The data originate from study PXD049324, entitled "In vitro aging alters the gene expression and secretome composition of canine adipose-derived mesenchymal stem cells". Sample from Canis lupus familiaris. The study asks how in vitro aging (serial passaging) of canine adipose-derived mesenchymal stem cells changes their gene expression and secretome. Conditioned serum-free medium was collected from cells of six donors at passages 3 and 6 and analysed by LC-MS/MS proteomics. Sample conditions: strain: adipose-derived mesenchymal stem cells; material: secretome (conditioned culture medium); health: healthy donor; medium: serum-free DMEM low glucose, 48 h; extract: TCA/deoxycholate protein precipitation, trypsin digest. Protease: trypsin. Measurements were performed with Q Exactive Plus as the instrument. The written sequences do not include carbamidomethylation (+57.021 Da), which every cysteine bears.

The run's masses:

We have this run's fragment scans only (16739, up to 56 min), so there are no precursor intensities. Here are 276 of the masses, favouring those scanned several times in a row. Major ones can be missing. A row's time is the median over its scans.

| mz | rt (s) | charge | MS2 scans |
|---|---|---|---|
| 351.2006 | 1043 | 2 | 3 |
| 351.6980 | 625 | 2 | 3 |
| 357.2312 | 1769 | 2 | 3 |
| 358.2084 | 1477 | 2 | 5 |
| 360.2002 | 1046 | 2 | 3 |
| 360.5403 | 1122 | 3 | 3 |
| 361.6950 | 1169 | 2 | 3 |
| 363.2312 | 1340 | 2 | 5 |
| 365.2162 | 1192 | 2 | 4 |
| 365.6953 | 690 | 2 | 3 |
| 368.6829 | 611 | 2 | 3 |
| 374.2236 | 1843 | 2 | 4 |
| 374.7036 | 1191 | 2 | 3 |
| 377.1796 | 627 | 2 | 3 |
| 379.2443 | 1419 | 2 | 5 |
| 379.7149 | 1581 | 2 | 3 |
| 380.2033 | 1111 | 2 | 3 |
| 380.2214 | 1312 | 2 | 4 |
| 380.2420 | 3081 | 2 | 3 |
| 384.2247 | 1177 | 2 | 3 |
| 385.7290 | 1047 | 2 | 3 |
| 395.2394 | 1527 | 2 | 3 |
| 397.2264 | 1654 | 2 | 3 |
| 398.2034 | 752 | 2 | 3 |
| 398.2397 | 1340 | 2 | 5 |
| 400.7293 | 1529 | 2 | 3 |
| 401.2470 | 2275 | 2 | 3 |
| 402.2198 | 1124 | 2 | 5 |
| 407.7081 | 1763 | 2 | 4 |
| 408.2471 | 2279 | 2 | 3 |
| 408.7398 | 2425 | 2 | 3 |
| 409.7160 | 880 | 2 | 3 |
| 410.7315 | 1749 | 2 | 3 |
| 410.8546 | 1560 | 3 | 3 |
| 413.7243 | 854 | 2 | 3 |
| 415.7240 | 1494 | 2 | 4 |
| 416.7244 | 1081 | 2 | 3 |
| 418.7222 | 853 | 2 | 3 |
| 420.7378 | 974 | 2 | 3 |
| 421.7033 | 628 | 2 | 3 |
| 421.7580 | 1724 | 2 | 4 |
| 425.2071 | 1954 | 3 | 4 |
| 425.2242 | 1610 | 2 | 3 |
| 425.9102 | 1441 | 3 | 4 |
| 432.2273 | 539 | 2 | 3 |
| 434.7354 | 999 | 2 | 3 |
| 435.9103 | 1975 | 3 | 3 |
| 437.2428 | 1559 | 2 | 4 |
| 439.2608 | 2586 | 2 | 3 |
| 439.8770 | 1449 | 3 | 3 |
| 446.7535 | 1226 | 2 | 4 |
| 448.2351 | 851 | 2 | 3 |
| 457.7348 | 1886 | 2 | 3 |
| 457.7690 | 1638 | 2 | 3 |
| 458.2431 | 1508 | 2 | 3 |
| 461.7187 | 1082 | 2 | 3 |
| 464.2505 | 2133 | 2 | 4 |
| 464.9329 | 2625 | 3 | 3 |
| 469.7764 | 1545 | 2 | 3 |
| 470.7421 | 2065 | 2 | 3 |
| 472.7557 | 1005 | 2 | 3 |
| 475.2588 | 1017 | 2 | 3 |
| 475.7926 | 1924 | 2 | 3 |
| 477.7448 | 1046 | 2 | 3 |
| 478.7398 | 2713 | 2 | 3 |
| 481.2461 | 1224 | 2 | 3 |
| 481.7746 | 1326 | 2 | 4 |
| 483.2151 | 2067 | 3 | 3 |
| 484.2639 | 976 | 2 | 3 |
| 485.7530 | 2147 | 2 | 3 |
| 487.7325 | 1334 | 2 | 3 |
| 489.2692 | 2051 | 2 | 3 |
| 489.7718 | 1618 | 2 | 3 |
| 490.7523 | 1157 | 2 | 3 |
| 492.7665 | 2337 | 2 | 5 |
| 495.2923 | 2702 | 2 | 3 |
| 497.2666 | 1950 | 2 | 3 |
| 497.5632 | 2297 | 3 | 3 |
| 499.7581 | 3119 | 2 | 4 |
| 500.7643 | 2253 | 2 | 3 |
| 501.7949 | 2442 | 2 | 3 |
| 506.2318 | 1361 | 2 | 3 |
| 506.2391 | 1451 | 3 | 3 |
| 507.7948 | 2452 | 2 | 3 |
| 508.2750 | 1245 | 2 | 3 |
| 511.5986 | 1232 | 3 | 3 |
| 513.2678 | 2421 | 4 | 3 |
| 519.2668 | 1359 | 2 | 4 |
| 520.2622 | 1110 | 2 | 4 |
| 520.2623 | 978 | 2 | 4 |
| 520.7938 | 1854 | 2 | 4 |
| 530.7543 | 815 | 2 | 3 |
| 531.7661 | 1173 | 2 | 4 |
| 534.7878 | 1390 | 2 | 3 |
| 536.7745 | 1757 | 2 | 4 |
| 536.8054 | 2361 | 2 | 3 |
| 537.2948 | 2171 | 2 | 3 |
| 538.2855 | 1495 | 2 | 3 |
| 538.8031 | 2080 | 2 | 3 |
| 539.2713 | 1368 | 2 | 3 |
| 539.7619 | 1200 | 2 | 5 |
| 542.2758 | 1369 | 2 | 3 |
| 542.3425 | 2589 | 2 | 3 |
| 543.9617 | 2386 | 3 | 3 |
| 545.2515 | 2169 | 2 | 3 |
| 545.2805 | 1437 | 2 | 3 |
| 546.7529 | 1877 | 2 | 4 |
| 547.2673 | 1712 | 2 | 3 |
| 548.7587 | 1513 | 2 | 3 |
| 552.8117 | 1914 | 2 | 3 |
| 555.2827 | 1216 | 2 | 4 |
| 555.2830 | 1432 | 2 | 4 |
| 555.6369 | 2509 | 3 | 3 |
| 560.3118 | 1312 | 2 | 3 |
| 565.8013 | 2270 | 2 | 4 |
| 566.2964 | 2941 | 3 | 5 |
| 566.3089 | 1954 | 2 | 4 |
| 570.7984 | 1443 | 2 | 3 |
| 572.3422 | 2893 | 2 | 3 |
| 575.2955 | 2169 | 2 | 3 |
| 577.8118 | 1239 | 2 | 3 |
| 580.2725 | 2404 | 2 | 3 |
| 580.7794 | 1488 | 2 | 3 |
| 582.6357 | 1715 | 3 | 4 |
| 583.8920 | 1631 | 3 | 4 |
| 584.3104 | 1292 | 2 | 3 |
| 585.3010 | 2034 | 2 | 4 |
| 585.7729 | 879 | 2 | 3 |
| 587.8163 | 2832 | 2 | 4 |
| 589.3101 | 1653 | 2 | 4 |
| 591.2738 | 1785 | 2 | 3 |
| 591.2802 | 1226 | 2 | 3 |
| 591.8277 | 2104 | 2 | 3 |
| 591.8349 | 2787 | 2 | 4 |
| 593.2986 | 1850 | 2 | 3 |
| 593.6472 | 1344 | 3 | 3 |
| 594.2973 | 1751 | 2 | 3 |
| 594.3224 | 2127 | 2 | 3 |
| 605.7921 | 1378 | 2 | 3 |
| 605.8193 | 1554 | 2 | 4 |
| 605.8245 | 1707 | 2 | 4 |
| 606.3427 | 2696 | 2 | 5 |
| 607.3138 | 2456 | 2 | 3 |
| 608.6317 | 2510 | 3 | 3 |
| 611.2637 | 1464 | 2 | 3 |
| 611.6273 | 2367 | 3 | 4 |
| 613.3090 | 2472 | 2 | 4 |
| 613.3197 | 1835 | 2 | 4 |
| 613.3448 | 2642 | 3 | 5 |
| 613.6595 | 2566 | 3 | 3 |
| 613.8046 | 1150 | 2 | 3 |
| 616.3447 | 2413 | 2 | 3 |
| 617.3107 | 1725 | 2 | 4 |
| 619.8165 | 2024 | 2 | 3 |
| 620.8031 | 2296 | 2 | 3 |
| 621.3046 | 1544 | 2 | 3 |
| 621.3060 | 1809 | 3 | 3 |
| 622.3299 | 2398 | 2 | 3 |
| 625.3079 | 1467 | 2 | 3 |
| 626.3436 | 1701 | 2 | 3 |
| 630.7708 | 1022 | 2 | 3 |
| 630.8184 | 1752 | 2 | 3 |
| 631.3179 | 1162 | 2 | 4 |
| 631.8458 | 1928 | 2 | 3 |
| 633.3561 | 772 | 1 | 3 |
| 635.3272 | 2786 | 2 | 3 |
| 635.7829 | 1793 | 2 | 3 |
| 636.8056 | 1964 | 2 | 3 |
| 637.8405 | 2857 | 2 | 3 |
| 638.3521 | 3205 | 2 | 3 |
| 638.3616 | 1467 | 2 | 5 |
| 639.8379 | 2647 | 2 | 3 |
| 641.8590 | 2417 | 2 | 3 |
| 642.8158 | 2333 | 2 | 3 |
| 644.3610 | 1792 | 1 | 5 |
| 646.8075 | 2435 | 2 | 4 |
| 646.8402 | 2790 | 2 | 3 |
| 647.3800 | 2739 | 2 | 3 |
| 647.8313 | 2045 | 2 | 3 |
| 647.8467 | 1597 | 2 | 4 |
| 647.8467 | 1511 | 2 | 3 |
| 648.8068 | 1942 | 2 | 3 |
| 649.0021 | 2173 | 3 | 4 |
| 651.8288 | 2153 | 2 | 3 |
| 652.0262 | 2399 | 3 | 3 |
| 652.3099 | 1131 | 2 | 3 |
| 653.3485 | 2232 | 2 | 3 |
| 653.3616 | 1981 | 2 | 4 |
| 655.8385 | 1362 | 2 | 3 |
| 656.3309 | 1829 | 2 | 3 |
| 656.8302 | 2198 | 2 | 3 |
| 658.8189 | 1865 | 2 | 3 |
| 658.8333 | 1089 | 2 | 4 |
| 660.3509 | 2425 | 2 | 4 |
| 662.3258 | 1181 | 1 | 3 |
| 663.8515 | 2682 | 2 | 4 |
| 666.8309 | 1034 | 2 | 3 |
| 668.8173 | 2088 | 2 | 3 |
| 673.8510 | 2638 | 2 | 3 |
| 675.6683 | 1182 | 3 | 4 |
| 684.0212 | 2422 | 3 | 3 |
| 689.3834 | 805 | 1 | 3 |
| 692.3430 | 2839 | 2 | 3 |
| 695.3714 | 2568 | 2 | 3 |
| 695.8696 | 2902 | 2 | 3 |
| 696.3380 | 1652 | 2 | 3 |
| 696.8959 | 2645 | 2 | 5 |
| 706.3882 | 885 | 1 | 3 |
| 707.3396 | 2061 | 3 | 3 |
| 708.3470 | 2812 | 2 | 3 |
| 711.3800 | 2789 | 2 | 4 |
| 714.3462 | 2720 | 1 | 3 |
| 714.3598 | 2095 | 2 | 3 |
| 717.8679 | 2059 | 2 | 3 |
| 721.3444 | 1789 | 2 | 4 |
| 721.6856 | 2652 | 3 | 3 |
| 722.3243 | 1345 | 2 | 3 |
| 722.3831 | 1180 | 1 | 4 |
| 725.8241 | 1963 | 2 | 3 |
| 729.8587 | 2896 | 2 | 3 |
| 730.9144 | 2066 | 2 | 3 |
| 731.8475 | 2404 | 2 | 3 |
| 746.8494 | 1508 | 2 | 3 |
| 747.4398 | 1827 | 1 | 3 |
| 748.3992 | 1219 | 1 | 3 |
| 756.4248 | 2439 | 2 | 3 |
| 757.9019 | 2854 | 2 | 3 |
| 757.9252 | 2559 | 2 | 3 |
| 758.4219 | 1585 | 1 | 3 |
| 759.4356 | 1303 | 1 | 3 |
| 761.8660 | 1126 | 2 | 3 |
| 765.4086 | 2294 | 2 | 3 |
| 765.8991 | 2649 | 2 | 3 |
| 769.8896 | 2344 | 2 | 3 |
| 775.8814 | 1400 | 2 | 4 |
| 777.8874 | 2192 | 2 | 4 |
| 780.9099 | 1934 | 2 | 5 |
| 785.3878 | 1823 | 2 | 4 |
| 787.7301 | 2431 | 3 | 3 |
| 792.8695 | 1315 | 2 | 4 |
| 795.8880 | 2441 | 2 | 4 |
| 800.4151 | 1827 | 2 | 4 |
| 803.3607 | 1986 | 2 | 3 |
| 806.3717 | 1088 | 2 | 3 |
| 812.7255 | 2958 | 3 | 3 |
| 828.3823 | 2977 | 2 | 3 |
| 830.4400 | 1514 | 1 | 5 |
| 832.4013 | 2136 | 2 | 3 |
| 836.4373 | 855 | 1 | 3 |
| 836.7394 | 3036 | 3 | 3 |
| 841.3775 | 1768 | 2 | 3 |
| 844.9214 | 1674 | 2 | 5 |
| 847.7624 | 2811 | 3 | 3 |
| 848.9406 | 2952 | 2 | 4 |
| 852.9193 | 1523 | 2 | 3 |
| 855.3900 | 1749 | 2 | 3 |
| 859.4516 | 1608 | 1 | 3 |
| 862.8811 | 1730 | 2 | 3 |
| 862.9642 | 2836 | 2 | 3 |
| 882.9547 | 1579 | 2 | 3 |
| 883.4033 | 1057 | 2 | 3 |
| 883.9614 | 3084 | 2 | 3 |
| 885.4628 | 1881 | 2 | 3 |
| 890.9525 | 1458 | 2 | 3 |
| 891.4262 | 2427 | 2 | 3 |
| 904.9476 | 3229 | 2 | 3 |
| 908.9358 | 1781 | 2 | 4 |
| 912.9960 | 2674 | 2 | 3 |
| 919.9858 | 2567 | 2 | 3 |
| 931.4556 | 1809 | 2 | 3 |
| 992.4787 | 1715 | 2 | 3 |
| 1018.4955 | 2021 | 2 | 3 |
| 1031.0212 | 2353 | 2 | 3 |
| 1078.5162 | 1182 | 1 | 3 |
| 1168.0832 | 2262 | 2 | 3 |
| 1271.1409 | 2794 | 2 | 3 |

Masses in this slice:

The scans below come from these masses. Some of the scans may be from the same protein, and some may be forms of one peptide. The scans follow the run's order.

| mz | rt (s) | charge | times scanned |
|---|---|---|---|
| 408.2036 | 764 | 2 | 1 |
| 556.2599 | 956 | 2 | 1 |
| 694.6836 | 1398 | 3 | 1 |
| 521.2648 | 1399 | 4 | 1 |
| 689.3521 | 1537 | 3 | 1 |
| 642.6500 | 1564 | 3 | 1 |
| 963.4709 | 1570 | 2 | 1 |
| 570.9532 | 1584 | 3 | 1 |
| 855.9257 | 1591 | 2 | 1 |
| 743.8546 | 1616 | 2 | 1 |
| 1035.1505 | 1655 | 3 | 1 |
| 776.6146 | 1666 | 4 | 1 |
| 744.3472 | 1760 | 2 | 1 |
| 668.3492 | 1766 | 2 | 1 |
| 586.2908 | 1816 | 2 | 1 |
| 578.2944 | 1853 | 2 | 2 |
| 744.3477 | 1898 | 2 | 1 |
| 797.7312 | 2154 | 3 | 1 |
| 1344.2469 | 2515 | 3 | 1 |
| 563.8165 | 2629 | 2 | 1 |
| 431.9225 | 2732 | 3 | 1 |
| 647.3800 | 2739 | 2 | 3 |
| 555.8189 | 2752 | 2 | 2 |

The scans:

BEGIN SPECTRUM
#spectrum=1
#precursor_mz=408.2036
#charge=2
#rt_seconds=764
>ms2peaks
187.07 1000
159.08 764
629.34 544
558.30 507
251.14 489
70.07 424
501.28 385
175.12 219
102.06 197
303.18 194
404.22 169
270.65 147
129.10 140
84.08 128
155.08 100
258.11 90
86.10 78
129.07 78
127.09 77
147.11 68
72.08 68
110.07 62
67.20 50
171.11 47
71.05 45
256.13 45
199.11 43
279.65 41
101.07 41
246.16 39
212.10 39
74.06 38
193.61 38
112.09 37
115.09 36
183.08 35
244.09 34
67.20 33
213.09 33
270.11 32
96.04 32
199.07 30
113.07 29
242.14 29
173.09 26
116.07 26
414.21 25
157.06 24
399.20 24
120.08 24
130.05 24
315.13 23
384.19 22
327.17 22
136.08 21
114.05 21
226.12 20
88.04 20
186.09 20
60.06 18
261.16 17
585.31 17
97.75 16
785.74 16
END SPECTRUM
Assigned peaks: 175.12 y(1) | 246.16 y(2) | 303.18 y(3) | 404.22 y(4) | 501.28 y(5) | 251.14 y(5)^2 | 558.30 y(6) | 279.65 y(6)^2 | 629.34 y(7) | 187.07 b(2) | 258.11 b(3) | 315.13 b(4) | 193.61 y(4)-H2O^2 | 242.14 y(5)-H2O^2 | 270.65 y(6)-H2O^2 | 159.08 a(2) | 399.20 p-H2O^2 | 101.07 internal AG-CO | 127.09 internal GP-CO | 129.07 internal AG | 155.08 internal GP | 171.11 internal PT-CO | 199.11 internal PT | 226.12 internal AGP | 256.13 internal GPT | 327.17 internal AGPT | 70.07 Imm-P | 74.06 Imm-T | 102.06 Imm-E | 112.09 Imm-R-NH3
Proposed peptide: GEAGPTGAR (99%)
Source protein: Collagen type V alpha 2 chain (COL5A2, A0A8C0N620)

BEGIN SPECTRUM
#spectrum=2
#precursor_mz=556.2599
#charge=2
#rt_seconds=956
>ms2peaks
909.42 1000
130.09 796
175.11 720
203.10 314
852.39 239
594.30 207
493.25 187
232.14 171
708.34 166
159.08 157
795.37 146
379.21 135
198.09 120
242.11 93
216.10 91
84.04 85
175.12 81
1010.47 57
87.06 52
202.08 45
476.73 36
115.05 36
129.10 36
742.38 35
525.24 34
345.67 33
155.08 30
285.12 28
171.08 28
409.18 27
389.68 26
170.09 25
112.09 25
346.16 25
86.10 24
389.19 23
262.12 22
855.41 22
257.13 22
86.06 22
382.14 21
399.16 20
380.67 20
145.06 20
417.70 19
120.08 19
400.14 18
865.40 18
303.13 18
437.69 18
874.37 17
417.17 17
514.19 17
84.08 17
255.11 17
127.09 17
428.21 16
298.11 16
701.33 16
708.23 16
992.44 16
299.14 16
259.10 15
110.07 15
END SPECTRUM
Assigned peaks: 175.12 y(1) | 232.14 y(2) | 379.21 y(3) | 493.25 y(4) | 594.30 y(5) | 708.34 y(6) | 795.37 y(7) | 852.39 y(8) | 909.42 y(9) | 1010.47 y(10) | 203.10 b(2) | 345.67 y(6)-H2O^2 | 346.16 y(6)-NH3^2 | 389.19 y(7)-H2O^2 | 389.68 y(7)-NH3^2 | 417.70 y(8)-H2O^2 | 242.11 b(3)-H2O | 299.14 b(4)-H2O | 175.11 a(2) | 115.05 internal GG | 145.06 internal GS | 159.08 internal TG | 198.09 internal NT-H2O | 202.08 internal SN | 216.10 internal NT | 259.10 internal GSN | 262.12 internal NF | 285.12 internal SNT-H2O | 303.13 internal SNT | 417.17 internal SNTN | 87.06 Imm-N | 112.09 Imm-R-NH3 | 120.08 Imm-F
Proposed peptide: TTGGSNTNFGR (99%)
Source protein: Collagen type V alpha 2 chain (COL5A2, A0A8C0N620)

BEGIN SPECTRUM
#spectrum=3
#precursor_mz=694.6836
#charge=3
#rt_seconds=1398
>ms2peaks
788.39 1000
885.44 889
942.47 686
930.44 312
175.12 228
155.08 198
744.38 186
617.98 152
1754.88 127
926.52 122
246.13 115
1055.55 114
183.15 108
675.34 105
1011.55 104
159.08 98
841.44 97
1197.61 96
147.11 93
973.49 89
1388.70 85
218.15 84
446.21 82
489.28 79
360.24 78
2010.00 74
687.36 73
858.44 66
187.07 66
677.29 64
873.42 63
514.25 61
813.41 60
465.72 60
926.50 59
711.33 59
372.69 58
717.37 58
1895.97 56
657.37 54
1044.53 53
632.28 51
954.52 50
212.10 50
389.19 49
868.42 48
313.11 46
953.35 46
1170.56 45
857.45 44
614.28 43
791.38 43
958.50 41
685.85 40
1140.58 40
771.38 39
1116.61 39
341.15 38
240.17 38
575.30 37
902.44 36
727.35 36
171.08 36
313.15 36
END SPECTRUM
Assigned peaks: 175.12 y(1) | 360.24 y(3) | 489.28 y(4) | 675.34 y(6) | 788.39 y(7) | 885.44 y(8) | 942.47 y(9) | 1055.55 y(10) | 1895.97 y(19) | 187.07 b(2) | 341.15 b(4) | 632.28 b(7) | 873.42 b(9) | 930.44 b(10) | 465.72 b(10)^2 | 514.25 b(11)^2 | 1140.58 b(12) | 1197.61 b(13) | 868.42 y(8)-NH3 | 717.37 y(14)-NH3^2 | 727.35 b(8)-H2O | 159.08 a(2) | 313.15 a(4) | 902.44 a(10) | 155.08 internal PG | 171.08 internal P(+15.99)G | 389.19 internal PGPH | 446.21 internal PGPHG | 614.28 internal P(+15.99)GEEGK
Proposed peptide: GEPGPHGIQGPIGPP(+15.99)GEEGKR (75%)
Source protein: Collagen type V alpha 2 chain (COL5A2, A0A8C0N620), if the peptide is right

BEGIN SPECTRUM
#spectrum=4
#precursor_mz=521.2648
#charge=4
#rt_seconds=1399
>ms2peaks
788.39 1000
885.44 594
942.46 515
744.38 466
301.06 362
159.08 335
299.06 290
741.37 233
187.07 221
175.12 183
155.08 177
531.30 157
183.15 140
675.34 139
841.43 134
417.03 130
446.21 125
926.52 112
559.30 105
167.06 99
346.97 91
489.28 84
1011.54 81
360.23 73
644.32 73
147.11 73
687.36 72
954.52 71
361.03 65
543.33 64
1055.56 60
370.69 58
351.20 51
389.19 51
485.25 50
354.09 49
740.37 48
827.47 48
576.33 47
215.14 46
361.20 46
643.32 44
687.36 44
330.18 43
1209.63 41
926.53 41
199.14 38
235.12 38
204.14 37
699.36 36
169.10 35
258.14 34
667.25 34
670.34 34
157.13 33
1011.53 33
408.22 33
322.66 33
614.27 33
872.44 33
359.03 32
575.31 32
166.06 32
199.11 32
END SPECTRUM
Assigned peaks: 175.12 y(1) | 360.23 y(3) | 489.28 y(4) | 675.34 y(6) | 788.39 y(7) | 885.44 y(8) | 942.46 y(9) | 1055.56 y(10) | 1209.63 y(12) | 187.07 b(2) | 614.27 b(7)-H2O | 159.08 a(2) | 155.08 internal PG | 235.12 internal PH | 389.19 internal PGPH | 446.21 internal PGPHG | 559.30 internal PGPHGI
Proposed peptide: GEPGPHGIQGPIGPP(+15.99)GEEGKR (75%)
Source protein: Collagen type V alpha 2 chain (COL5A2, A0A8C0N620), if the peptide is right

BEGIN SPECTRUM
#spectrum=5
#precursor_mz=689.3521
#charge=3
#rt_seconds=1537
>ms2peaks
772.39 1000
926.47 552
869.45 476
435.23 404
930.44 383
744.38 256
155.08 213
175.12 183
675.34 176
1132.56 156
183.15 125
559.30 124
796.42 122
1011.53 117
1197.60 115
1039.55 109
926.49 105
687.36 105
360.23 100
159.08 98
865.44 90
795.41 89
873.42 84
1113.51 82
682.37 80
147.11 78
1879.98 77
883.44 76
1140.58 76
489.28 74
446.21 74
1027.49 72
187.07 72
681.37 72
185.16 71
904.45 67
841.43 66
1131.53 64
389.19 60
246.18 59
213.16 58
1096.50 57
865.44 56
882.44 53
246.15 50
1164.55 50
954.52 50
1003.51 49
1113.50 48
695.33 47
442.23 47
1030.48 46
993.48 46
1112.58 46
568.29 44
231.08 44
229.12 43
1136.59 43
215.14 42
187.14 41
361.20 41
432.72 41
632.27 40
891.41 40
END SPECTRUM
Assigned peaks: 175.12 y(1) | 360.23 y(3) | 489.28 y(4) | 675.34 y(6) | 772.39 y(7) | 869.45 y(8) | 435.23 y(8)^2 | 926.47 y(9) | 1039.55 y(10) | 1879.98 y(19) | 187.07 b(2) | 873.42 b(9) | 930.44 b(10) | 1027.49 b(11) | 1140.58 b(12) | 1197.60 b(13) | 883.44 y(18)-NH3^2 | 687.36 b(15)-H2O^2 | 159.08 a(2) | 1112.58 a(12) | 155.08 internal PG | 389.19 internal PGPH | 446.21 internal PGPHG | 559.30 internal PGPHGI
Proposed peptide: GEPGPHGIQGPIGPPGEEGKR (99%)
Source protein: Collagen type V alpha 2 chain (COL5A2, A0A8C0N620)

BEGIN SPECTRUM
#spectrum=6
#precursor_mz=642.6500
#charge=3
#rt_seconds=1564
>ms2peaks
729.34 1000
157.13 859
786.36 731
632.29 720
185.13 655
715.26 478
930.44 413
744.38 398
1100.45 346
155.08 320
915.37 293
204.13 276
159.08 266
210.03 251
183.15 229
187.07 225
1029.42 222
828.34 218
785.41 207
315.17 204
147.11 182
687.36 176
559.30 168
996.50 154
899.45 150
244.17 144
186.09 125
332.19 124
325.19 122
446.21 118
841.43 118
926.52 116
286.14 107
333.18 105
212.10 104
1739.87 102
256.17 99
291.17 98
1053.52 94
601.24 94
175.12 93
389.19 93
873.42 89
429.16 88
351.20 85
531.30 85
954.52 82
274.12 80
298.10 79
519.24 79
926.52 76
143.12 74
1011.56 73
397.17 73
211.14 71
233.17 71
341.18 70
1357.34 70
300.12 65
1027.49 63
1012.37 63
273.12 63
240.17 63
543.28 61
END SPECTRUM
Compared with scan 5, this peptide measures about 140.11 Da lighter. Shared peaks include that scan's b(2), b(9), b(10) and b(11). Shifted by that mass: scan 5's y(8) to 729.34 (y(7) here), y(9) to 786.36 (y(8) here), y(10) to 899.45 (y(9) here), y(19) to 1739.87 (y(18) here).
Assigned peaks: 147.11 y(1) | 204.13 y(2) | 333.18 y(3) | 519.24 y(5) | 729.34 y(7) | 786.36 y(8) | 899.45 y(9) | 996.50 y(10) | 1053.52 y(11) | 1739.87 y(18) | 187.07 b(2) | 873.42 b(9) | 930.44 b(10) | 1027.49 b(11) | 315.17 y(3)-H2O | 159.08 a(2) | 300.12 internal P(+15.99)GE | 325.19 internal GPIG | 389.19 internal PGPH | 397.17 internal PP(+15.99)GE | 429.16 internal P(+15.99)GEE | 446.21 internal PGPHG | 559.30 internal PGPHGI
Proposed peptide: GEPGPHGIQGPIGPP(+15.99)GEEGK (75%)
Source protein: Collagen type V alpha 2 chain (COL5A2, A0A8C0N620), if the peptide is right

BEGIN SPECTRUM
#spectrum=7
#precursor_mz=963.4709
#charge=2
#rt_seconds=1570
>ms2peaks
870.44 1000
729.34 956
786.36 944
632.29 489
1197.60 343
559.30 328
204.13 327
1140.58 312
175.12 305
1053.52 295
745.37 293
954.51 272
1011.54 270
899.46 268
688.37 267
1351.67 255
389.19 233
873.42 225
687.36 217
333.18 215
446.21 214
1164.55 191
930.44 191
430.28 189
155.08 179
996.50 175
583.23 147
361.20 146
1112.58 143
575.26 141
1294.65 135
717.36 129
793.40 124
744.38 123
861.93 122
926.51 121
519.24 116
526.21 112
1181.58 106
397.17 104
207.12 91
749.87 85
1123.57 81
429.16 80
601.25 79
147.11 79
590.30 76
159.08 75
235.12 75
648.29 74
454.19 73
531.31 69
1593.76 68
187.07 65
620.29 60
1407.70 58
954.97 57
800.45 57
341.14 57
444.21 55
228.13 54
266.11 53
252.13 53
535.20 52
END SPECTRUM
Compared with scan 5, this peptide measures about 140.11 Da lighter. Recurring here: scan 5's b(2), b(9), b(10), b(12) and b(13). Moved by the same mass: that scan's y(8) to 729.34 (y(7) here), y(9) to 786.36 (y(8) here).
Assigned peaks: 147.11 y(1) | 204.13 y(2) | 333.18 y(3) | 519.24 y(5) | 729.34 y(7) | 786.36 y(8) | 996.50 y(10) | 1053.52 y(11) | 1181.58 y(12) | 1351.67 y(14) | 793.40 y(16)^2 | 870.44 y(18)^2 | 187.07 b(2) | 341.14 b(4) | 575.26 b(6) | 632.29 b(7) | 745.37 b(8) | 873.42 b(9) | 930.44 b(10) | 1140.58 b(12) | 1197.60 b(13) | 1294.65 b(14) | 1407.70 b(15) | 1593.76 b(17) | 444.21 y(4)-H2O | 1164.55 y(12)-NH3 | 861.93 y(18)-NH3^2 | 266.11 b(3)-H2O | 590.30 b(13)-H2O^2 | 159.08 a(2) | 717.36 a(8) | 1112.58 a(12) | 954.97 p-NH3^2 | 155.08 internal PG | 207.12 internal PH-CO | 235.12 internal PH | 252.13 internal PGP | 389.19 internal PGPH | 397.17 internal PP(+15.99)GE | 429.16 internal P(+15.99)GEE | 446.21 internal PGPHG | 526.21 internal PP(+15.99)GEE | 583.23 internal PP(+15.99)GEEG
Proposed peptide: GEPGPHGIQGPIGPP(+15.99)GEEGK (70%); GEPGPHGIQGPIGP(+15.99)PGEEGK (5%)
The fragments leave the site open.
Source protein: Collagen type V alpha 2 chain (COL5A2, A0A8C0N620), if the peptide is right

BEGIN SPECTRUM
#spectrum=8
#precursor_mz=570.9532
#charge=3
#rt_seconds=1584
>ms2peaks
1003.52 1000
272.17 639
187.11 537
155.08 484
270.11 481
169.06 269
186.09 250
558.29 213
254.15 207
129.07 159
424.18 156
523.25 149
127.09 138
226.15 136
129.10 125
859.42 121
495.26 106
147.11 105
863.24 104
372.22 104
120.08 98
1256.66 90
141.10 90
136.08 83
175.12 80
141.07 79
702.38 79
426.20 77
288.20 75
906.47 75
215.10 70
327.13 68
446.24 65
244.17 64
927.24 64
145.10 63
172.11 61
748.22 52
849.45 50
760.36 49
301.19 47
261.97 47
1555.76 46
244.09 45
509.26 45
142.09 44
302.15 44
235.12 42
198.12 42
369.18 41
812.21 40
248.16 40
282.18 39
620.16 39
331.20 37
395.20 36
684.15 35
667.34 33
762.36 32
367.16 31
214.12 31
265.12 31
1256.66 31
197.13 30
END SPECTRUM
Assigned peaks: none
Proposed peptide: no peptide assigned

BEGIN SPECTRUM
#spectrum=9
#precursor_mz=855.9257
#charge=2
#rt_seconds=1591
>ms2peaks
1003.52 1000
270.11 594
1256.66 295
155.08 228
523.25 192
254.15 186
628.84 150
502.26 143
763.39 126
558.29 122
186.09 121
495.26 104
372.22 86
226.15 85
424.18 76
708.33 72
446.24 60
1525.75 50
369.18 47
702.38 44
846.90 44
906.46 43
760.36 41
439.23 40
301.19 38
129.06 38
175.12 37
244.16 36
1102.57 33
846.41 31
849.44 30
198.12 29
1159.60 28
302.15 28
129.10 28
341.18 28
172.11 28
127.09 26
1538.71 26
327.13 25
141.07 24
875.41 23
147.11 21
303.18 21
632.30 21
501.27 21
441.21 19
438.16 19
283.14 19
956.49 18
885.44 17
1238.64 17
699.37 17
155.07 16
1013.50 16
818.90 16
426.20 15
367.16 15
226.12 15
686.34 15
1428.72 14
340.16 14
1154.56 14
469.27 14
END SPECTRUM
Assigned peaks: none
Proposed peptide: no confident match

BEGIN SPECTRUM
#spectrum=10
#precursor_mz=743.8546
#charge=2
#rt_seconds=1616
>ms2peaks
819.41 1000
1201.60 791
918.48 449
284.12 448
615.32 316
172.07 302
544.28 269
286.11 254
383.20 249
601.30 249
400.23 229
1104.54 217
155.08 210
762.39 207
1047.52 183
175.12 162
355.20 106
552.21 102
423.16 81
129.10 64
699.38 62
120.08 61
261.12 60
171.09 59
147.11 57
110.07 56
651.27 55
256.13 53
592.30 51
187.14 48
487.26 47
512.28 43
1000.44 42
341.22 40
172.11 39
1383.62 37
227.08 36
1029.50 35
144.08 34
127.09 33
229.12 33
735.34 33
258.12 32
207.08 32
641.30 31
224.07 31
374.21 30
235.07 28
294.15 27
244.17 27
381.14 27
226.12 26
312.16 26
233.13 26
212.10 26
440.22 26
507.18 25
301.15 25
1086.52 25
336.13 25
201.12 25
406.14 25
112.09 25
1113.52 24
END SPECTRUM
Assigned peaks: 175.12 y(1) | 400.23 y(4) | 487.26 y(5) | 544.28 y(6) | 615.32 y(7) | 762.39 y(8) | 819.41 y(9) | 918.48 y(10) | 1047.52 y(11) | 1104.54 y(12) | 1201.60 y(13) | 601.30 y(13)^2 | 172.07 b(2) | 286.11 b(3) | 1000.44 b(11) | 1029.50 y(11)-H2O | 1086.52 y(12)-H2O | 592.30 y(13)-H2O^2 | 423.16 b(5)-NH3 | 552.21 b(6)-NH3 | 651.27 b(7)-NH3 | 144.08 a(2) | 258.12 a(3) | 735.34 p-NH3^2 | 127.09 internal PG-CO | 155.08 internal PG | 201.12 internal EV-CO | 212.10 internal NP | 226.12 internal PGA | 229.12 internal EV | 284.12 internal PGE | 112.09 Imm-R-NH3 | 120.08 Imm-F
Proposed peptide: NGNPGEVGFAGSPGAR (99%)
Source protein: Collagen type V alpha 2 chain (COL5A2, A0A8C0N620)

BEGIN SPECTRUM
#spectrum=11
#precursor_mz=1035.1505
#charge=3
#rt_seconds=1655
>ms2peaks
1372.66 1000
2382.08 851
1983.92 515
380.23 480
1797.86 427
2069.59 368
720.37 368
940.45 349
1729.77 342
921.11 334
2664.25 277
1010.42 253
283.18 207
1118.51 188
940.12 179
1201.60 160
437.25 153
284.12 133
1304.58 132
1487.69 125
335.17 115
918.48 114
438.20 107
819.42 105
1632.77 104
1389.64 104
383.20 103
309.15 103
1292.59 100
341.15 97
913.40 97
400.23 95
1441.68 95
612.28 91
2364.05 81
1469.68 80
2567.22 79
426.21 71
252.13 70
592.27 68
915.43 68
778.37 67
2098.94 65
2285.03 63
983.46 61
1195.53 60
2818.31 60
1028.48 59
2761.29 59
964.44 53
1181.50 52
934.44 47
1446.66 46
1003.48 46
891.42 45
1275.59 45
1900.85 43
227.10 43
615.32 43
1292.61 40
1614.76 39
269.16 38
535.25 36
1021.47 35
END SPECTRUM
Assigned peaks: 400.23 y(4) | 615.32 y(7) | 819.42 y(9) | 918.48 y(10) | 1201.60 y(13) | 1372.66 y(15) | 1487.69 y(16) | 1797.86 y(19) | 1983.92 y(21) | 2098.94 y(22) | 2285.03 y(24) | 2382.08 y(25) | 2664.25 y(28) | 2761.29 y(29) | 2818.31 y(30) | 284.12 b(3) | 341.15 b(4) | 438.20 b(5) | 535.25 b(6) | 592.27 b(7) | 720.37 b(8) | 1003.48 b(11) | 1118.51 b(12) | 1304.58 b(14) | 1614.76 b(17) | 1729.77 b(18) | 1900.85 b(20) | 383.20 y(4)-NH3 | 1469.68 y(16)-H2O | 983.46 y(21)-H2O^2 | 2364.05 y(25)-H2O | 1275.59 y(27)-NH3^2 | 1028.48 p-H2O^3 | 227.10 internal PE | 252.13 internal GPP | 283.18 internal PGK | 309.15 internal GPPG | 380.23 internal PPGK | 426.21 internal PGRN(+0.98) | 437.25 internal PGKPG
Proposed peptide: GPEGPPGKPGEDGEPGRN(+0.98)GNPGEVGFAGSPGAR as its M+2 isotope (90%)
Source protein: Collagen type V alpha 2 chain (COL5A2, A0A8C0N620)

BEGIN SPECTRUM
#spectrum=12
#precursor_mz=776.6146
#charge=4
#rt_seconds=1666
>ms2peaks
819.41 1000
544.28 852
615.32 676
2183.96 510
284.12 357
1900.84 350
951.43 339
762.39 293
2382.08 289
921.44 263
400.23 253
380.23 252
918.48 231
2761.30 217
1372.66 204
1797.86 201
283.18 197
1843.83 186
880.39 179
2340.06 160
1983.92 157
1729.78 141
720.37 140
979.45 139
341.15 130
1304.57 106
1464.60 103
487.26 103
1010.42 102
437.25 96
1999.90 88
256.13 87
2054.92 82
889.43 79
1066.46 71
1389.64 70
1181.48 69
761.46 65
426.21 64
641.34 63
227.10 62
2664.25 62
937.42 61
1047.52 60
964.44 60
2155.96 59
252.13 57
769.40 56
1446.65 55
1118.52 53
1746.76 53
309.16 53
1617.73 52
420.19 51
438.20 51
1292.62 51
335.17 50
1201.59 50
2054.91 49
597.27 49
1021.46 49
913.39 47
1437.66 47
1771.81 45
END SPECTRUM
Assigned peaks: 400.23 y(4) | 487.26 y(5) | 544.28 y(6) | 615.32 y(7) | 762.39 y(8) | 819.41 y(9) | 918.48 y(10) | 1047.52 y(11) | 1201.59 y(13) | 1372.66 y(15) | 1797.86 y(19) | 1983.92 y(21) | 2382.08 y(25) | 2664.25 y(28) | 2761.30 y(29) | 284.12 b(3) | 341.15 b(4) | 438.20 b(5) | 720.37 b(8) | 1118.52 b(12) | 1304.57 b(14) | 1729.78 b(18) | 1900.84 b(20) | 2054.91 b(22) | 2183.96 b(23) | 2340.06 b(25) | 420.19 b(5)-H2O | 256.13 a(3) | 2155.96 a(23) | 227.10 internal PE | 252.13 internal GPP | 283.18 internal PGK | 309.16 internal GPPG | 380.23 internal PPGK | 426.21 internal PGRN(+0.98) | 437.25 internal PGKPG | 597.27 internal PGRN(+0.98)GN
Proposed peptide: GPEGPPGKPGEDGEPGRN(+0.98)GNPGEVGFAGSPGAR as its M+2 isotope (85%)
Source protein: Collagen type V alpha 2 chain (COL5A2, A0A8C0N620)

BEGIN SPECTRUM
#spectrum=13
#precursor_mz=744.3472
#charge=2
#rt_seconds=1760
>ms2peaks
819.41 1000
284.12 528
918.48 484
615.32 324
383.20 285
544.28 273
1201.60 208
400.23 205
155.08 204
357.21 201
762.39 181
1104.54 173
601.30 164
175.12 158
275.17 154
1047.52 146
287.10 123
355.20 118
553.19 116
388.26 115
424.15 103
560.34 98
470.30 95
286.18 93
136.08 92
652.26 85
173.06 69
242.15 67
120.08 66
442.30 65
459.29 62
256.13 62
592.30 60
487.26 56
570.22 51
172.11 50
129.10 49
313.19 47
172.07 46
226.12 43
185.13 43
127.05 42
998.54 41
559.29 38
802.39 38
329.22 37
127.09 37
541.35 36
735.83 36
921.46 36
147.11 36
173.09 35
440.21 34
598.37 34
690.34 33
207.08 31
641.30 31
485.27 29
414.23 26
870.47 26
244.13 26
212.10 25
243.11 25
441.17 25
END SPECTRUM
Compared with scan 10, the neutral mass is about 0.99 Da heavier. Shared peaks include that scan's y(7), y(8), y(9), y(10), y(11), y(12), y(13) and y(13)^2. Moved by the same mass: that scan's b(3) to 287.10.
Assigned peaks: 175.12 y(1) | 400.23 y(4) | 487.26 y(5) | 544.28 y(6) | 615.32 y(7) | 762.39 y(8) | 819.41 y(9) | 918.48 y(10) | 1047.52 y(11) | 1104.54 y(12) | 1201.60 y(13) | 601.30 y(13)^2 | 172.07 b(2) | 287.10 b(3) | 441.17 b(5) | 570.22 b(6) | 802.39 y(9)-NH3 | 592.30 y(13)-H2O^2 | 424.15 b(5)-NH3 | 553.19 b(6)-NH3 | 652.26 b(7)-NH3 | 735.83 p-NH3^2 | 127.09 internal PG-CO | 155.08 internal PG | 173.06 internal GN(+0.98) | 226.12 internal PGA | 284.12 internal PGE | 440.21 internal PGEVG | 120.08 Imm-F
Proposed peptide: NGN(+0.98)PGEVGFAGSPGAR (55%); N(+0.98)GNPGEVGFAGSPGAR (40%)
The fragments leave the site open.
Source protein: Collagen type V alpha 2 chain (COL5A2, A0A8C0N620)

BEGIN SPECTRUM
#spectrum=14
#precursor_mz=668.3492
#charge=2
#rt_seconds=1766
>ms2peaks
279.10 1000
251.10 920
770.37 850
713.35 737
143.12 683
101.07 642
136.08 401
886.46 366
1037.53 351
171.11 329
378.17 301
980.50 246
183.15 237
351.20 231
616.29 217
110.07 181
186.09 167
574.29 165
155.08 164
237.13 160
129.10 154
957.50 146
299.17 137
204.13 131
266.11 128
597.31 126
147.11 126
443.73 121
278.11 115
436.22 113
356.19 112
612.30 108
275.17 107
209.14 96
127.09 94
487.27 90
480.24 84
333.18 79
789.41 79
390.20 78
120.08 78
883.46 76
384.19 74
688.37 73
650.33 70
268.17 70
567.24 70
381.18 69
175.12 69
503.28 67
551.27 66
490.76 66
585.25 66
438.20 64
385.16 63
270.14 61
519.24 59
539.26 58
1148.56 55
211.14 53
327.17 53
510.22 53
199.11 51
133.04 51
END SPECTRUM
Assigned peaks: 147.11 y(1) | 204.13 y(2) | 333.18 y(3) | 519.24 y(5) | 616.29 y(6) | 713.35 y(7) | 770.37 y(8) | 883.46 y(9) | 980.50 y(10) | 490.76 y(10)^2 | 1037.53 y(11) | 171.11 b(2) | 299.17 b(3) | 356.19 b(4) | 129.10 y(1)-H2O | 1148.56 y(12)-NH3 | 574.29 y(12)-H2O^2 | 436.22 b(5)-NH3 | 143.12 a(2) | 268.17 internal GPI | 381.18 internal PPGE | 510.22 internal PPGEE | 101.07 Imm-Q
Proposed peptide: GIQGPIGPPGEEGK (99%)
Source protein: Collagen type V alpha 2 chain (COL5A2, A0A8C0N620)

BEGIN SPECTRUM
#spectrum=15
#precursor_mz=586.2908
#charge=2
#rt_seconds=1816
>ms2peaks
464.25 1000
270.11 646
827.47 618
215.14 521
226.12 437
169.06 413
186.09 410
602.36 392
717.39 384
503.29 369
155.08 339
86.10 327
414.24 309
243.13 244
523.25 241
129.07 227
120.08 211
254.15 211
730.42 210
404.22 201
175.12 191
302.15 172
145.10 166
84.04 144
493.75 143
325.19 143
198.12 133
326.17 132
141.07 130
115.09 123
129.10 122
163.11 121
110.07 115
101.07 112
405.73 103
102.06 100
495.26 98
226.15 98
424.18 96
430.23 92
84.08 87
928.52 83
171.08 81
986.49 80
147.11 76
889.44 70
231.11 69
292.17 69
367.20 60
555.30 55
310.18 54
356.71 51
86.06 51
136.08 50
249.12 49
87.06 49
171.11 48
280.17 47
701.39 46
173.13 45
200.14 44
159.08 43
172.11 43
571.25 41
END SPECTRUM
Assigned peaks: none
Proposed peptide: unknown

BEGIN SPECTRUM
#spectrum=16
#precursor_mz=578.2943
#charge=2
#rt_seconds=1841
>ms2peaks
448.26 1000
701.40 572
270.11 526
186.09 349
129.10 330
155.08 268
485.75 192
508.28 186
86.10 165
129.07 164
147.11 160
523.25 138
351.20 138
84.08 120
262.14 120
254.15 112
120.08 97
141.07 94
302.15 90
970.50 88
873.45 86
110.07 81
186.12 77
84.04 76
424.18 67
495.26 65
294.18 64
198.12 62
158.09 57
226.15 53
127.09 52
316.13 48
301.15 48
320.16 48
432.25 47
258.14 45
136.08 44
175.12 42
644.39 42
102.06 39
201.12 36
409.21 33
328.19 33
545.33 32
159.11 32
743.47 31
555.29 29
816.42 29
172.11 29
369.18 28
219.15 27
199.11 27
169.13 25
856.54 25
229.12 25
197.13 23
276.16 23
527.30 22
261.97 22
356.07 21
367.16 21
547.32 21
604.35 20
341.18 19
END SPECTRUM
Assigned peaks: 147.11 y(1) | 294.18 y(2) | 351.20 y(3) | 448.26 y(4) | 547.32 y(5) | 604.35 y(6) | 701.40 y(7) | 816.42 y(8) | 873.45 y(9) | 970.50 y(10) | 485.75 y(10)^2 | 186.09 b(2) | 129.10 y(1)-H2O | 158.09 a(2) | 127.09 internal PG-CO | 155.08 internal PG | 169.13 internal VP-CO | 197.13 internal VP | 254.15 internal PGV | 270.11 internal PGD | 302.15 internal PGF | 367.16 internal PGDP | 369.18 internal DPGV | 424.18 internal PGDPG | 523.25 internal PGDPGV | 555.29 internal PGVPGF | 84.04 Imm-Q-NH3 | 84.08 Imm-K-NH3 | 120.08 Imm-F
Proposed peptide: GQPGDPGVPGFK (99%)
Source protein: Collagen type V alpha 2 chain (COL5A2, A0A8C0N620)

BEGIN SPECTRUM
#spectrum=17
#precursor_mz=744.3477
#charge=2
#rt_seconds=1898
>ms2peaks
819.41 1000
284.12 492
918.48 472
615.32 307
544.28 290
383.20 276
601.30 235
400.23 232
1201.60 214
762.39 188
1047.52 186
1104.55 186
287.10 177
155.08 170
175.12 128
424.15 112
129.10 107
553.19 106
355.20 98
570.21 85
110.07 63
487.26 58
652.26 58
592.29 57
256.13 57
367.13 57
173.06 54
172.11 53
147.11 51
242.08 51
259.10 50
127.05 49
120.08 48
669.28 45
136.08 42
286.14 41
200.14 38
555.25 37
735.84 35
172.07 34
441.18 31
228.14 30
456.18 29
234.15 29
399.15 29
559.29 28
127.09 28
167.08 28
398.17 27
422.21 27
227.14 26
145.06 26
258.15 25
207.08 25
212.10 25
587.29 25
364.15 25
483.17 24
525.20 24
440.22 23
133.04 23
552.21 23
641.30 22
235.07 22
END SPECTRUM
Against scan 10, the neutral mass is about 0.99 Da heavier. Shared peaks include that scan's y(7), y(8), y(9), y(10), y(11), y(12), y(13) and y(13)^2. Shifted by that mass: scan 10's b(2) to 173.06, b(3) to 287.10.
Assigned peaks: 175.12 y(1) | 400.23 y(4) | 487.26 y(5) | 544.28 y(6) | 615.32 y(7) | 762.39 y(8) | 819.41 y(9) | 918.48 y(10) | 1047.52 y(11) | 1104.55 y(12) | 1201.60 y(13) | 601.30 y(13)^2 | 173.06 b(2) | 287.10 b(3) | 441.18 b(5) | 570.21 b(6) | 669.28 b(7) | 592.29 y(13)-H2O^2 | 367.13 b(4)-NH3 | 424.15 b(5)-NH3 | 552.21 b(6)-H2O | 553.19 b(6)-NH3 | 652.26 b(7)-NH3 | 145.06 a(2) | 259.10 a(3) | 127.09 internal PG-CO | 155.08 internal PG | 172.07 internal GN | 212.10 internal NP | 284.12 internal PGE | 286.14 internal GEV | 440.22 internal PGEVG | 120.08 Imm-F
Proposed peptide: N(+0.98)GNPGEVGFAGSPGAR (70%); NGN(+0.98)PGEVGFAGSPGAR (25%)
The fragments leave the site open.
Source protein: Collagen type V alpha 2 chain (COL5A2, A0A8C0N620)

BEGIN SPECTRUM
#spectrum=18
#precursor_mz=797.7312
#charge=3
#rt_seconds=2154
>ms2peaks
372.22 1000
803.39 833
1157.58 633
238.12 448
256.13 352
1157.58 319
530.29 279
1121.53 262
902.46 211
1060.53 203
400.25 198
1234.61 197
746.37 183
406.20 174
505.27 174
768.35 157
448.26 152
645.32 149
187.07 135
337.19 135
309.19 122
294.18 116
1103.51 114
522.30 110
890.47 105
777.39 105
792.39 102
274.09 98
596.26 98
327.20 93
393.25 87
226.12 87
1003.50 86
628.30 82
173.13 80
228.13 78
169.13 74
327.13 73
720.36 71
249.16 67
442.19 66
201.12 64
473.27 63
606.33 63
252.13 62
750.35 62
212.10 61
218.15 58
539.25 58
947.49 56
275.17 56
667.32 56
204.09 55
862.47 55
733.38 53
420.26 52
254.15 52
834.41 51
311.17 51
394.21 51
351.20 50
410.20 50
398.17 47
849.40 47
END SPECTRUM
Assigned peaks: 218.15 y(2) | 275.17 y(3) | 372.22 y(4) | 473.27 y(5) | 530.29 y(6) | 645.32 y(7) | 746.37 y(8) | 803.39 y(9) | 902.46 y(10) | 1003.50 y(11) | 1060.53 y(12) | 1157.58 y(13) | 187.07 b(2) | 442.19 b(5) | 539.25 b(6) | 596.26 b(7) | 792.39 b(9) | 849.40 b(10) | 1121.53 b(13) | 1234.61 b(14) | 201.12 y(2)-NH3 | 228.13 y(5)-H2O^2 | 628.30 y(7)-NH3 | 327.13 b(4)-H2O | 1103.51 b(13)-H2O | 226.12 internal PGA | 238.12 internal TGP-H2O | 252.13 internal GPP | 254.15 internal GPV | 256.13 internal TGP | 311.17 internal GPVG | 351.20 internal PGPV | 448.26 internal PPGPV | 505.27 internal PPGPVG
Proposed peptide: GETGPPGPVGSQGLPGTVGTDGTPGAK (99%)
Source protein: Collagen type V alpha 2 chain (COL5A2, A0A8C0N620)

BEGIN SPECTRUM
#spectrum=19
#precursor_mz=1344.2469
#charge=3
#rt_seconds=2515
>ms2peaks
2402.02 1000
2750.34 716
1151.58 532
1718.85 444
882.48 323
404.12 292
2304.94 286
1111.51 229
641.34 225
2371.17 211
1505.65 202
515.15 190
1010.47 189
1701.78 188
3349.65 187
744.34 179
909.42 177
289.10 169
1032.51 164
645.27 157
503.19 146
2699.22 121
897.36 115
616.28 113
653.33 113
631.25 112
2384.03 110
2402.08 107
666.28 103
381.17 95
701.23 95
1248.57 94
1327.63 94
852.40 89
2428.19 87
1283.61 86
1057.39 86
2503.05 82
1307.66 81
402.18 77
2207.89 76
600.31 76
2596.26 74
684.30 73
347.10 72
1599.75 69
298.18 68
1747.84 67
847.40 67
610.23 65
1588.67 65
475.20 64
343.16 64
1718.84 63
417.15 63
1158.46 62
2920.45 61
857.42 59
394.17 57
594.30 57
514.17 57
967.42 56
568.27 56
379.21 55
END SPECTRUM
Relative to scan 2, this peptide measures about 2919.21 Da heavier. Recurring here: scan 2's y(3), y(5), y(8), y(9) and y(10).
Assigned peaks: 379.21 y(3) | 594.30 y(5) | 852.40 y(8) | 909.42 y(9) | 1010.47 y(10) | 1111.51 y(11) | 1248.57 y(12) | 1505.65 y(14) | 1701.78 y(16) | 2207.89 y(20) | 2304.94 y(21) | 2402.02 y(22) | 2503.05 y(23) | 402.18 b(3) | 645.27 b(5) | 744.34 b(6) | 857.42 b(7) | 616.28 y(12)-NH3^2 | 298.18 internal PVT | 343.16 internal QDV | 347.10 internal CAD | 381.17 internal PPGE | 404.12 internal CQD | 417.15 internal QCQ | 503.19 internal CQDV | 701.23 internal PPGECC
Proposed peptide: IQCQDVLECADPVTPPGECCPVCPHTTGGSNTNFGR (99%)
Source protein: Collagen type V alpha 2 chain (COL5A2, A0A8C0N620)

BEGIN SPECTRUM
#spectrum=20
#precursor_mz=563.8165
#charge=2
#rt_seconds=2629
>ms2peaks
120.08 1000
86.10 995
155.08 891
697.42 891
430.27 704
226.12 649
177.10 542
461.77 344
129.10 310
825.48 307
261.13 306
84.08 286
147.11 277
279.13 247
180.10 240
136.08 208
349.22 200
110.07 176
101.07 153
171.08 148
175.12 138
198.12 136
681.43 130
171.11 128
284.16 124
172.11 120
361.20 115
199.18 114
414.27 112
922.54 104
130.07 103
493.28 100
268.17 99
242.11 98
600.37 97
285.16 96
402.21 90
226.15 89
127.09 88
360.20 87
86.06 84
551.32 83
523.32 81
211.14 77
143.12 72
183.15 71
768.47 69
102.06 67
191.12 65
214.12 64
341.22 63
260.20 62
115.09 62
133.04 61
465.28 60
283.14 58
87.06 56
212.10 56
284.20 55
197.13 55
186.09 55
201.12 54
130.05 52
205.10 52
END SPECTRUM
Assigned peaks: 147.11 y(1) | 260.20 y(2) | 430.27 y(4) | 600.37 y(6) | 697.42 y(7) | 349.22 y(7)^2 | 768.47 y(8) | 825.48 y(9) | 922.54 y(10) | 461.77 y(10)^2 | 205.10 b(2) | 129.10 y(1)-H2O | 177.10 a(2) | 127.09 internal PG-CO | 143.12 internal GL-CO | 155.08 internal PG | 171.08 internal P(+15.99)G | 171.11 internal GL | 226.12 internal PGA | 268.17 internal PGL | 283.14 internal GAPG | 284.16 internal GLP(+15.99) | 493.28 internal PGAPGL | 551.32 internal PGLP(+15.99)GL | 84.08 Imm-K-NH3 | 86.10 Imm-L/I | 120.08 Imm-F
Proposed peptide: GFPGAPGLP(+15.99)GLK (70%)
Source protein: Collagen type V alpha 2 chain (COL5A2, A0A8C0N620), if the peptide is right

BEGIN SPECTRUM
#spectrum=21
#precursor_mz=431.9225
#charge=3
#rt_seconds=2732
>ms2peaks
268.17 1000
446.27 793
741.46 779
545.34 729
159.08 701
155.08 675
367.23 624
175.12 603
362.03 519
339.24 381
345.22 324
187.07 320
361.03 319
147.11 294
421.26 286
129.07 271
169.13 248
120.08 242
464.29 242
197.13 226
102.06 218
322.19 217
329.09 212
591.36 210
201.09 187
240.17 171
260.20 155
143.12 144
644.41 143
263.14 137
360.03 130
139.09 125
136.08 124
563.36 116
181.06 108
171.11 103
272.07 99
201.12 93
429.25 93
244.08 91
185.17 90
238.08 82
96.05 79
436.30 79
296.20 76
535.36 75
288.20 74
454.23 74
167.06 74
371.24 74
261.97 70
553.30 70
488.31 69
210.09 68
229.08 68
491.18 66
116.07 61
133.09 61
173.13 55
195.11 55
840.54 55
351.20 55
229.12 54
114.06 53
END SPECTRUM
Assigned peaks: 175.12 y(1) | 288.20 y(2) | 345.22 y(3) | 446.27 y(4) | 545.34 y(5) | 644.41 y(6) | 741.46 y(7) | 371.24 y(7)^2 | 840.54 y(8) | 187.07 b(2) | 454.23 b(5) | 553.30 b(6) | 429.25 y(4)-NH3 | 159.08 a(2) | 268.17 internal PGL | 296.20 internal VPV | 367.23 internal PGLV | 464.29 internal PGLVP | 102.06 Imm-E
Proposed peptide: GEPGLVPVVTGIR (99%)
Source protein: Collagen type V alpha 2 chain (COL5A2, A0A8C0N620)

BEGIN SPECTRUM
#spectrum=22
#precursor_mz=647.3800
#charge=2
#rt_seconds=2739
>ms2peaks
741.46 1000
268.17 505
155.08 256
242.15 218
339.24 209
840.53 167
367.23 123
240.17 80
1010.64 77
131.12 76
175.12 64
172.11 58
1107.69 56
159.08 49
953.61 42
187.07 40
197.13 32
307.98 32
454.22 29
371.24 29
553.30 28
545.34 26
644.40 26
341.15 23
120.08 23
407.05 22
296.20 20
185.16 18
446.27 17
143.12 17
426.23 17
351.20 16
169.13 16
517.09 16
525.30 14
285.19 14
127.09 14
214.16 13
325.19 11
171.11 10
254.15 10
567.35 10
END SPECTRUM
The same neutral mass as scan 21, at another charge and at about the same time. Shared peaks include scan 21's b(6), y(1), y(4), y(5), y(6), y(7), y(7)^2 and y(8).
Assigned peaks: 175.12 y(1) | 446.27 y(4) | 545.34 y(5) | 644.40 y(6) | 741.46 y(7) | 371.24 y(7)^2 | 840.53 y(8) | 953.61 y(9) | 1010.64 y(10) | 1107.69 y(11) | 187.07 b(2) | 341.15 b(4) | 553.30 b(6) | 159.08 a(2) | 525.30 a(6) | 127.09 internal PG-CO | 143.12 internal GL-CO | 155.08 internal PG | 169.13 internal VP-CO | 171.11 internal GL | 197.13 internal VP | 268.17 internal PGL | 296.20 internal VPV | 367.23 internal PGLV | 567.35 internal PVVTGI
Proposed peptide: GEPGLVPVVTGIR (99%)
Source protein: Collagen type V alpha 2 chain (COL5A2, A0A8C0N620)

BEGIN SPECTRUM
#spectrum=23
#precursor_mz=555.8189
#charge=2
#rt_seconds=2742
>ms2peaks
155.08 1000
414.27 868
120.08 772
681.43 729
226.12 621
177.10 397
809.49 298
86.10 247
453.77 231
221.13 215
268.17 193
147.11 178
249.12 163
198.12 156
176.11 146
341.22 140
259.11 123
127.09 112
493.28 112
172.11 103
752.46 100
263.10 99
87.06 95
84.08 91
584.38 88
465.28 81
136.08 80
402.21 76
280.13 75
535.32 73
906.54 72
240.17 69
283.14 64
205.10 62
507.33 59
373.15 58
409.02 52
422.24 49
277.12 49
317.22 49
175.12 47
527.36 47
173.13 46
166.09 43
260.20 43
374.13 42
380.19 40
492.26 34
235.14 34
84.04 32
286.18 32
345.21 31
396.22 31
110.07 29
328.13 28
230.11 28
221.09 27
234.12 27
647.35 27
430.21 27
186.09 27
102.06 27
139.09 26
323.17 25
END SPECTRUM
Assigned peaks: 147.11 y(1) | 260.20 y(2) | 317.22 y(3) | 414.27 y(4) | 527.36 y(5) | 584.38 y(6) | 681.43 y(7) | 341.22 y(7)^2 | 752.46 y(8) | 809.49 y(9) | 906.54 y(10) | 453.77 y(10)^2 | 205.10 b(2) | 430.21 b(5) | 177.10 a(2) | 402.21 a(5) | 127.09 internal PG-CO | 155.08 internal PG | 226.12 internal PGA | 268.17 internal PGL | 283.14 internal GAPG | 323.17 internal PGAP | 380.19 internal PGAPG | 422.24 internal PGLPG | 493.28 internal PGAPGL | 535.32 internal PGLPGL | 84.08 Imm-K-NH3 | 86.10 Imm-L/I | 120.08 Imm-F
Proposed peptide: GFPGAPGLPGLK (99%)
Source protein: Collagen type V alpha 2 chain (COL5A2, A0A8C0N620)

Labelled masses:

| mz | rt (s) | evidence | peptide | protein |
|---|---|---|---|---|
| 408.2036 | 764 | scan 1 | GEAGPTGAR | COL5A2 |
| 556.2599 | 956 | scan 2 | TTGGSNTNFGR | COL5A2 |
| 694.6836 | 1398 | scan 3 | GEPGPHGIQGPIGPP(+15.99)GEEGKR (uncertain) | COL5A2, if the peptide is right |
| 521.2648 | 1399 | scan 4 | GEPGPHGIQGPIGPP(+15.99)GEEGKR (uncertain) | COL5A2, if the peptide is right |
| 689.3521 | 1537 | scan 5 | GEPGPHGIQGPIGPPGEEGKR | COL5A2 |
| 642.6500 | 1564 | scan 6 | GEPGPHGIQGPIGPP(+15.99)GEEGK (uncertain) | COL5A2, if the peptide is right |
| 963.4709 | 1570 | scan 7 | GEPGPHGIQGPIGPP(+15.99)GEEGK (uncertain) | COL5A2, if the peptide is right |
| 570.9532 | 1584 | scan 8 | unknown | - |
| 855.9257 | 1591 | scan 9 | unknown | - |
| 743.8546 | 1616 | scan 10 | NGNPGEVGFAGSPGAR | COL5A2 |
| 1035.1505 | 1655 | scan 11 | GPEGPPGKPGEDGEPGRN(+0.98)GNPGEVGFAGSPGAR as its M+2 isotope | COL5A2 |
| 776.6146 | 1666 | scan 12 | GPEGPPGKPGEDGEPGRN(+0.98)GNPGEVGFAGSPGAR as its M+2 isotope | COL5A2 |
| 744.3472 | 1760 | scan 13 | NGN(+0.98)PGEVGFAGSPGAR (site uncertain) | COL5A2 |
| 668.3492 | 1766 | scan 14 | GIQGPIGPPGEEGK | COL5A2 |
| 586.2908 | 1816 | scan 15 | unknown | - |
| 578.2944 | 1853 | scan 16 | GQPGDPGVPGFK | COL5A2 |
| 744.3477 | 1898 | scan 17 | N(+0.98)GNPGEVGFAGSPGAR (site uncertain) | COL5A2 |
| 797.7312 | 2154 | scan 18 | GETGPPGPVGSQGLPGTVGTDGTPGAK | COL5A2 |
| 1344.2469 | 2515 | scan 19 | IQCQDVLECADPVTPPGECCPVCPHTTGGSNTNFGR | COL5A2 |
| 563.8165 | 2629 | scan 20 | GFPGAPGLP(+15.99)GLK (uncertain) | COL5A2, if the peptide is right |
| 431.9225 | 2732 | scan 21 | GEPGLVPVVTGIR | COL5A2 |
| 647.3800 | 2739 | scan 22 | GEPGLVPVVTGIR | COL5A2 |
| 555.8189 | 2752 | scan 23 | GFPGAPGLPGLK | COL5A2 |

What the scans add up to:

- Scans 1, 2, 5, 10, 11, 12, 13, 14, 16, 17, 18, 19, 21, 22 and 23: 11 peptides of Collagen type V alpha 2 chain (COL5A2, A0A8C0N620). These scans cover residues 74-109, 116-128, 255-299, 387-395, 405-431, 465-476 and 483-503 of its 1499 residues. Scans 3, 4, 6, 7 and 20 may belong here too.